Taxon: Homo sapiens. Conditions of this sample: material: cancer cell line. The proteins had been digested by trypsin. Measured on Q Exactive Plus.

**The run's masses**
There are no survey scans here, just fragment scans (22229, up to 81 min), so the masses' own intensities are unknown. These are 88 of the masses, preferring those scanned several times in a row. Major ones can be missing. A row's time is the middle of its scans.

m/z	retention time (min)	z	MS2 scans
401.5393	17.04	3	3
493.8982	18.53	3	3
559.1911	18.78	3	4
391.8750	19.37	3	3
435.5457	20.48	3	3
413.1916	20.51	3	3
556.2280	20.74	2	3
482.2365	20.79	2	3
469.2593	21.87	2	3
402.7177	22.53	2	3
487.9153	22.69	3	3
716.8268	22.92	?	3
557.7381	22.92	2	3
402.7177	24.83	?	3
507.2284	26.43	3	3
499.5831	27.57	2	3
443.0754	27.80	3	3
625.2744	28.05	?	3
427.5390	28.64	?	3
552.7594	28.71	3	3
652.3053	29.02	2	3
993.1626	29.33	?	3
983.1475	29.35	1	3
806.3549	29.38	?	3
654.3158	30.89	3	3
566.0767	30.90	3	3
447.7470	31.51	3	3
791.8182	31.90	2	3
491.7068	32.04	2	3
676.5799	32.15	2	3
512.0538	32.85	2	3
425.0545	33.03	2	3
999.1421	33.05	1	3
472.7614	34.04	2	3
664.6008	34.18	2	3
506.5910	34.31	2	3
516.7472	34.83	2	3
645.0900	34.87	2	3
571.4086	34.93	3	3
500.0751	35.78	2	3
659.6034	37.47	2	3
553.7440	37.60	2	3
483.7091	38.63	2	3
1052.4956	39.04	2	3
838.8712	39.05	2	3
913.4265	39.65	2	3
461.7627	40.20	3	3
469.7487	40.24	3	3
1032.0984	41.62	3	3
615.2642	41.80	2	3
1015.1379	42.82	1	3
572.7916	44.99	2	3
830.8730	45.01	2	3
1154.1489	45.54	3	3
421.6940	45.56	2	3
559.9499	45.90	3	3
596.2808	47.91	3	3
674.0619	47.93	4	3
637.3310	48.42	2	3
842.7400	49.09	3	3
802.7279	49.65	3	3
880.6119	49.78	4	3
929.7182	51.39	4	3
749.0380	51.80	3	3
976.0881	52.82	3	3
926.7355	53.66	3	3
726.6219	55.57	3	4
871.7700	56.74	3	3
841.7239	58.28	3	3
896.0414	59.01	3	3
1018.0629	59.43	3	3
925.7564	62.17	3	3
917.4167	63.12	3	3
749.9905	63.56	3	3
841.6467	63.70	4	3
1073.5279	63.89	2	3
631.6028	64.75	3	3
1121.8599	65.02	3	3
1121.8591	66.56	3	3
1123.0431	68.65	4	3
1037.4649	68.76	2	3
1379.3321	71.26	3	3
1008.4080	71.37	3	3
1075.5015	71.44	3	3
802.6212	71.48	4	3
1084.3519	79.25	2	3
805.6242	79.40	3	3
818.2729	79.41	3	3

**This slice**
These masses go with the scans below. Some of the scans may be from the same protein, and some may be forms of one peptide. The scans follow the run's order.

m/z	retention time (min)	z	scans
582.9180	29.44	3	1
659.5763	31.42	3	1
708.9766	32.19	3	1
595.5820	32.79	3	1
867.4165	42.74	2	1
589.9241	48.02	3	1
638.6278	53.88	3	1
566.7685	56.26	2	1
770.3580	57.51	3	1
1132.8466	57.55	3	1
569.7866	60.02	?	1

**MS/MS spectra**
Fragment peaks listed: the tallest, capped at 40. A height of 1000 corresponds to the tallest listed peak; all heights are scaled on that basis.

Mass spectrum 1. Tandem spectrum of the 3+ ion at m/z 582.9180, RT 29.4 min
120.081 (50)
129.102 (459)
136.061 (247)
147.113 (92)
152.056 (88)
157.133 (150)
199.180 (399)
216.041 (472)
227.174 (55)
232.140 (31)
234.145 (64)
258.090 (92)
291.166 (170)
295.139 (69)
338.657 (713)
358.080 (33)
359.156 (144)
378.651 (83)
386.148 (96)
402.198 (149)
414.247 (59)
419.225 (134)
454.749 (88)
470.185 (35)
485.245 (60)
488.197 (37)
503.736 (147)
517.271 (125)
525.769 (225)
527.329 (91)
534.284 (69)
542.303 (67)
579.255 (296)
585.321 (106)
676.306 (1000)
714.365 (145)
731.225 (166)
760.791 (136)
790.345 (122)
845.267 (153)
Likeliest peptide: LIKDDEY(ph)NPC(cam)QGSK
Confidence in the match: secure, 99%
Annotation: 147.11 (y1), 234.15 (y2), 291.17 (y3), 419.23 (y4), 579.26 (y5), 676.31 (y6), 338.66 (y6^2), 790.35 (y7), 760.79 (y12^2), 227.17 (b2), 585.32 (b5), 714.37 (b6), 129.10 (y1-18), 402.20 (y4-17), 199.18 (a2), 258.09 (PC(cam) internal), 358.08 (Y(ph)N internal), 359.16 (KDD internal), 386.15 (PC(cam)Q internal), 488.20 (KDDE internal), 216.04 (immonium Y(ph))

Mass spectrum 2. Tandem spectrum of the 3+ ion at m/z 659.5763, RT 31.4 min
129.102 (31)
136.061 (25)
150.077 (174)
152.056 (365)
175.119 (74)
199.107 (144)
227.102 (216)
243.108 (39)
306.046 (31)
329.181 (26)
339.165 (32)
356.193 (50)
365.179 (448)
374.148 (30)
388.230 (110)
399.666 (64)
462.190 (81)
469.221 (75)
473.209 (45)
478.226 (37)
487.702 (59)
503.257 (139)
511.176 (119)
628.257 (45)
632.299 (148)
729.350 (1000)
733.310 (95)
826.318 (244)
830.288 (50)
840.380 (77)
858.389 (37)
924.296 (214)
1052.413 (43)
Likeliest peptide: KAEDS(ph)DS(ph)EPEPEDNVR
Confidence in the match: secure, 99%
Annotation: 175.12 (y1), 388.23 (y3), 503.26 (y4), 632.30 (y5), 729.35 (y6), 365.18 (y6^2), 858.39 (y7), 478.23 (y8^2), 329.18 (b3), 840.38 (y7-18), 469.22 (y8-18^2), 628.26 (b6-98), 924.30 (b8-98), 511.18 (b9-98^2), 199.11 (EP-28 internal), 227.10 (EP internal)

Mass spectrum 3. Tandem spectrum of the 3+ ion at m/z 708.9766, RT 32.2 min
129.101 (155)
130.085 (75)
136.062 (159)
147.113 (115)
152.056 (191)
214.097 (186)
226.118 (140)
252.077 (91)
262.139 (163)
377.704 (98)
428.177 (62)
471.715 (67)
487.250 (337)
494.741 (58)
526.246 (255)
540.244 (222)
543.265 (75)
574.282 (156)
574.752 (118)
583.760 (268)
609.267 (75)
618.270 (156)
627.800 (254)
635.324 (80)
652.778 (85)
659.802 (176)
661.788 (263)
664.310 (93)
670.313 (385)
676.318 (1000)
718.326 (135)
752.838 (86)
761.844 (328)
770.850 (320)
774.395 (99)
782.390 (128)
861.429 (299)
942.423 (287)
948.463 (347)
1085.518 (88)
Likeliest peptide: S(ph)PRPQSFC(cam)HSSSISPQDK
Confidence in the match: favoured, 80%
Other contenders: SPRPQS(ph)FC(cam)HSSSISPQDK (outside chance, 20%)
Positional isomers that this scan does not fully resolve.
Annotation, taking the likeliest candidate: 147.11 (y1), 262.14 (y2), 487.25 (y4), 574.28 (y5), 774.40 (y7), 861.43 (y8), 948.46 (y9), 1085.52 (y10), 543.27 (y10^2), 129.10 (y1-18), 130.09 (y1-17), 635.32 (b6-98), 782.39 (b7-98), 942.42 (b8-98), 471.72 (b8-98^2), 540.24 (b9-98^2), 583.76 (b10-98^2), 770.85 (b14-98^2), 676.32 (precursor-98^3), 226.12 (PQ internal), 428.18 (SPQD internal)

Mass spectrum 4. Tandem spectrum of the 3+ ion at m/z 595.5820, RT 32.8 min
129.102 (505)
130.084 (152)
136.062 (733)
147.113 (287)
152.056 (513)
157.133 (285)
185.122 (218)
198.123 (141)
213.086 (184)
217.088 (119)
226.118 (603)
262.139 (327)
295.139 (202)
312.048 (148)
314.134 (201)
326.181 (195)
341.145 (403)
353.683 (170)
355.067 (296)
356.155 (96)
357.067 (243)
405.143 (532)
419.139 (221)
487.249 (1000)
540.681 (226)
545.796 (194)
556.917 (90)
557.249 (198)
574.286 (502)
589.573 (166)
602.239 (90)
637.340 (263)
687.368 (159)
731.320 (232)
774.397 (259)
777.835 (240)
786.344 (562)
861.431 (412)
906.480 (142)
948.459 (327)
Likeliest peptide: PQS(ph)FC(cam)HSSSISPQDK
Confidence in the match: secure, 99%
Annotation: 147.11 (y1), 262.14 (y2), 487.25 (y4), 574.29 (y5), 687.37 (y6), 774.40 (y7), 861.43 (y8), 948.46 (y9), 226.12 (b2), 419.14 (b6^2), 129.10 (y1-18), 130.08 (y1-17), 557.25 (y5-17), 731.32 (y13-98^2), 295.14 (b3-98), 602.24 (b5-98), 540.68 (b9-18^2), 198.12 (a2), 589.57 (precursor-18^3), 341.15 (PQD internal)

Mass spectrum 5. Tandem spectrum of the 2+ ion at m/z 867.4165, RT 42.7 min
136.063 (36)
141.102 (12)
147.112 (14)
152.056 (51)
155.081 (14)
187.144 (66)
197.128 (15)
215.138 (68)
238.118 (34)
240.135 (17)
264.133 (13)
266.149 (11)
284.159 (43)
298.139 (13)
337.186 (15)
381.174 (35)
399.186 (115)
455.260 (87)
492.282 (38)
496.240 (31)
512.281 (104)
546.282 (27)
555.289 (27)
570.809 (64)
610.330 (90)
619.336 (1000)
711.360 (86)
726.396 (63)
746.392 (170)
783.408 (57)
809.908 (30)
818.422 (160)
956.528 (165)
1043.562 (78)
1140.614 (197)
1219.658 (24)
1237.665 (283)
Likeliest peptide: TLS(ph)DPPSPLPHGPPNK
Confidence in the match: secure, 99%
Annotation: 147.11 (y1), 455.26 (y4), 512.28 (y5), 746.39 (y7), 956.53 (y9), 1043.56 (y10), 1140.61 (y11), 570.81 (y11^2), 1237.67 (y12), 619.34 (y12^2), 215.14 (b2), 1219.66 (y12-18), 610.33 (y12-18^2), 711.36 (y14-98^2), 197.13 (b2-18), 284.16 (b3-98), 399.19 (b4-98), 496.24 (b5-98), 187.14 (a2), 818.42 (precursor-98^2), 155.08 (GP internal), 492.28 (PPSPL internal)

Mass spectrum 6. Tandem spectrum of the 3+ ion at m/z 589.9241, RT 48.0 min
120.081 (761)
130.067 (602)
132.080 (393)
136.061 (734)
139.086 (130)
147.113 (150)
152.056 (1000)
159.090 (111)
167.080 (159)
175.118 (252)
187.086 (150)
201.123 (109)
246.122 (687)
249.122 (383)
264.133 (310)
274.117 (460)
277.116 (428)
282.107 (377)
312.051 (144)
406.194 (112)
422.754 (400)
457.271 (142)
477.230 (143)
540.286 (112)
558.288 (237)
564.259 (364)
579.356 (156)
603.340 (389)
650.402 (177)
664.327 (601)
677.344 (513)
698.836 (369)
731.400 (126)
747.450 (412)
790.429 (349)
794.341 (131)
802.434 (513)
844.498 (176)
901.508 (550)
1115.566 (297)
Likeliest peptide: SWS(ph)PDSTHLLSASGDK
Confidence in the match: secure, 99%
Annotation: 147.11 (y1), 406.19 (y4), 477.23 (y5), 564.26 (y6), 677.34 (y7), 790.43 (y8), 1115.57 (y11), 558.29 (y11^2), 664.33 (y13^2), 274.12 (b2), 698.84 (y14-98^2), 246.12 (a2), 159.09 (immonium W)

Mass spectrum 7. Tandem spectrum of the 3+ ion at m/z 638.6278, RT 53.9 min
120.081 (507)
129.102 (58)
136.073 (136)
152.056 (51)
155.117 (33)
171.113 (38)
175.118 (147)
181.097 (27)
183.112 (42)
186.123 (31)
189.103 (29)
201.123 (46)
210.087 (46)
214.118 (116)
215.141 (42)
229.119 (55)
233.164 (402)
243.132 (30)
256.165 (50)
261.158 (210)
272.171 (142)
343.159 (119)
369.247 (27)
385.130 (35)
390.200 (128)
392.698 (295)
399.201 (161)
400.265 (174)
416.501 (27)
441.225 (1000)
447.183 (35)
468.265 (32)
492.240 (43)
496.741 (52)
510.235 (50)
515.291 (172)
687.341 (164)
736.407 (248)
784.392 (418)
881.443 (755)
Likeliest peptide: FLEVS(ph)FTEPPGDDKPR
Confidence in the match: favoured, 75%
Other contenders: FLEVSFT(ph)EPPGDDKPR (outside chance, 25%)
Positional isomers that this scan does not fully resolve.
Annotation, taking the likeliest candidate: 175.12 (y1), 272.17 (y2), 400.27 (y3), 515.29 (y4), 687.34 (y6), 784.39 (y7), 392.70 (y7^2), 881.44 (y8), 441.23 (y8^2), 261.16 (b2), 390.20 (b3), 496.74 (y9-18^2), 233.16 (a2), 201.12 (EV-28 internal), 229.12 (EV internal), 243.13 (LE internal), 385.13 (PGDD internal), 120.08 (immonium F)

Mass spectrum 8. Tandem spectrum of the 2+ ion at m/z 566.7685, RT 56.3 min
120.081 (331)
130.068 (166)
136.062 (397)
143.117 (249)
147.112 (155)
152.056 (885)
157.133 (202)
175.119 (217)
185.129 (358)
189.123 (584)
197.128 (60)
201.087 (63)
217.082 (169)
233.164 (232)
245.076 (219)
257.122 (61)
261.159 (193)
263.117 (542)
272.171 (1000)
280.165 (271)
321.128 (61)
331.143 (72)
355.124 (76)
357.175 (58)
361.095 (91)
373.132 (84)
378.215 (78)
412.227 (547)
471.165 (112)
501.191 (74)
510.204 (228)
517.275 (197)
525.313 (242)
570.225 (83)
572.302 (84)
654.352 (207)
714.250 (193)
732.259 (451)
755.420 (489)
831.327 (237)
Likeliest peptide: DEQGAC(cam)AVLAV
Confidence in the match: secure, 99%
Annotation: 189.12 (y2), 245.08 (b2), 373.13 (b3), 501.19 (b5), 732.26 (b7), 831.33 (b8), 355.12 (b3-18), 714.25 (b7-18), 217.08 (a2), 257.12 (QGA internal), 331.14 (C(cam)AV internal)

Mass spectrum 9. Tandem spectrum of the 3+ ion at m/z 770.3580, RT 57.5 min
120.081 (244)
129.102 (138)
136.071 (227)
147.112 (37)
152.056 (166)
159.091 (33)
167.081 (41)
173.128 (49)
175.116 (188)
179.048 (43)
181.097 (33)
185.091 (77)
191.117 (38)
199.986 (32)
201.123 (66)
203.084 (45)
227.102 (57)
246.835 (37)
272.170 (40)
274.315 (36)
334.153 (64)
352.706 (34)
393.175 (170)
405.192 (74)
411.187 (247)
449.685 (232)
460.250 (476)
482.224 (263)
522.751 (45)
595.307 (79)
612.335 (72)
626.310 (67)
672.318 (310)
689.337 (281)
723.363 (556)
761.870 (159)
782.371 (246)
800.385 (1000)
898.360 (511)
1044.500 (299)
Likeliest peptide: FWAANVPPSEALQPSSS(ph)PSTR
Confidence in the match: favoured, 70%
Other contenders: FWAANVPPSEALQPSS(ph)SPSTR (outside chance, 10%); FWAANVPPSEALQPS(ph)SSPSTR (outside chance, 10%)
Positional isomers that this scan does not fully resolve.
Annotation, taking the likeliest candidate: 175.12 (y1), 460.25 (y4), 898.36 (y8), 449.69 (y8^2), 334.15 (b2), 405.19 (b3), 689.34 (b6), 800.39 (y8-98), 761.87 (y15-98^2), 672.32 (b6-17), 167.08 (PS-18 internal), 185.09 (PS internal), 411.19 (PPSE internal), 482.22 (PPSEA internal), 595.31 (PPSEAL internal), 626.31 (PSEALQ internal), 120.08 (immonium F), 159.09 (immonium W)

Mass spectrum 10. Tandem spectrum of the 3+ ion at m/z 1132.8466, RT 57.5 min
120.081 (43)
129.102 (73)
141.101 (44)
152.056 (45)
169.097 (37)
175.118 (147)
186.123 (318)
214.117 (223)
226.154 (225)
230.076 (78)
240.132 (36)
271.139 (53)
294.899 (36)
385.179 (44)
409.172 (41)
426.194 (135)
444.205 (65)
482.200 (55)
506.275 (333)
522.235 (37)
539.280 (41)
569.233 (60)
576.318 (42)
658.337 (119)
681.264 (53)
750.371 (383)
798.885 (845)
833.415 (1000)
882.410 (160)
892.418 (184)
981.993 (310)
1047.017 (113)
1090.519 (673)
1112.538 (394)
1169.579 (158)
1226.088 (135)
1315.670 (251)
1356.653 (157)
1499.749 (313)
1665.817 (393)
Likeliest peptide: NVGNNSFNDIMEANLPS(ph)PSPKPTPSSDMTVR
Confidence in the match: probable, 90%
Annotation: 175.12 (y1), 506.28 (y4), 892.42 (y8), 1090.52 (y10), 1315.67 (y12), 658.34 (y12^2), 1499.75 (y14), 750.37 (y14^2), 882.41 (y16^2), 214.12 (b2), 271.14 (b3), 385.18 (b4), 1665.82 (y16-98), 833.42 (y16-98^2), 1047.02 (y20-98^2), 1112.54 (y21-98^2), 482.20 (b5-17), 569.23 (b6-17), 186.12 (a2), 226.15 (PK internal), 230.08 (ND internal), 120.08 (immonium F)

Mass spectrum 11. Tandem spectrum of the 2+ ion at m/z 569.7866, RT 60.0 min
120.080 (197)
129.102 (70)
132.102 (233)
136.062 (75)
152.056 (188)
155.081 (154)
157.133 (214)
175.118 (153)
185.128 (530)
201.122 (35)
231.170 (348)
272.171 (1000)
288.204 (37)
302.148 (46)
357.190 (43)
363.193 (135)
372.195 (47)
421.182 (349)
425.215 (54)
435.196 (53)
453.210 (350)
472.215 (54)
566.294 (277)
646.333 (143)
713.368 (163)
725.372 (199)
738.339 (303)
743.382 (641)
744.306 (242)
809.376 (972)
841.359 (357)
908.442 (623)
Likeliest peptide: LALPGFST(ph)PR
Confidence in the match: favoured, 80%
Other contenders: LALPGFS(ph)TPR (outside chance, 20%)
Positional isomers that this scan does not fully resolve.
Annotation, taking the likeliest candidate: 175.12 (y1), 272.17 (y2), 744.31 (y6), 841.36 (y7), 421.18 (y7^2), 185.13 (b2), 646.33 (y6-98), 743.38 (y7-98), 372.20 (y7-98^2), 157.13 (a2), 155.08 (PG internal), 302.15 (PGF internal), 120.08 (immonium F)

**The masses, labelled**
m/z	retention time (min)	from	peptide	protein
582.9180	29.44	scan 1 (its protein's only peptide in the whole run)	LIKDDEY(ph)NPC(cam)QGSK	FGR (rests on one peptide)
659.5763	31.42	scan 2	KAEDS(ph)DS(ph)EPEPEDNVR	XRN2
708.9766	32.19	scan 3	S(ph)PRPQSFC(cam)HSSSISPQDK (site uncertain)	ASAP1
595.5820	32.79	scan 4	PQS(ph)FC(cam)HSSSISPQDK	ASAP1
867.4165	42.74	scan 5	TLS(ph)DPPSPLPHGPPNK	ASAP1
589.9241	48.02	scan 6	SWS(ph)PDSTHLLSASGDK	WDR1
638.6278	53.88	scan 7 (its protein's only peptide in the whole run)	FLEVS(ph)FTEPPGDDKPR (site uncertain)	ANKRD11 (rests on one peptide)
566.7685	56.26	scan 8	DEQGAC(cam)AVLAV	CAPG
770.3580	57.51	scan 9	FWAANVPPSEALQPSSS(ph)PSTR (site uncertain)	ARAP1
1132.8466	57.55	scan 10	NVGNNSFNDIMEANLPS(ph)PSPKPTPSSDMTVR	ASAP1
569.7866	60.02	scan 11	LALPGFST(ph)PR (site uncertain)	ASAP1

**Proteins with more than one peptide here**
- Scans 3, 4, 5, 10 and 11: 5 peptides of Arf-GAP with SH3 domain, ANK repeat and PH domain-containing protein 1 (ASAP1, Q9ULH1). These scans cover residues 509-539, 733-760 and 837-852 of its 1129 residues.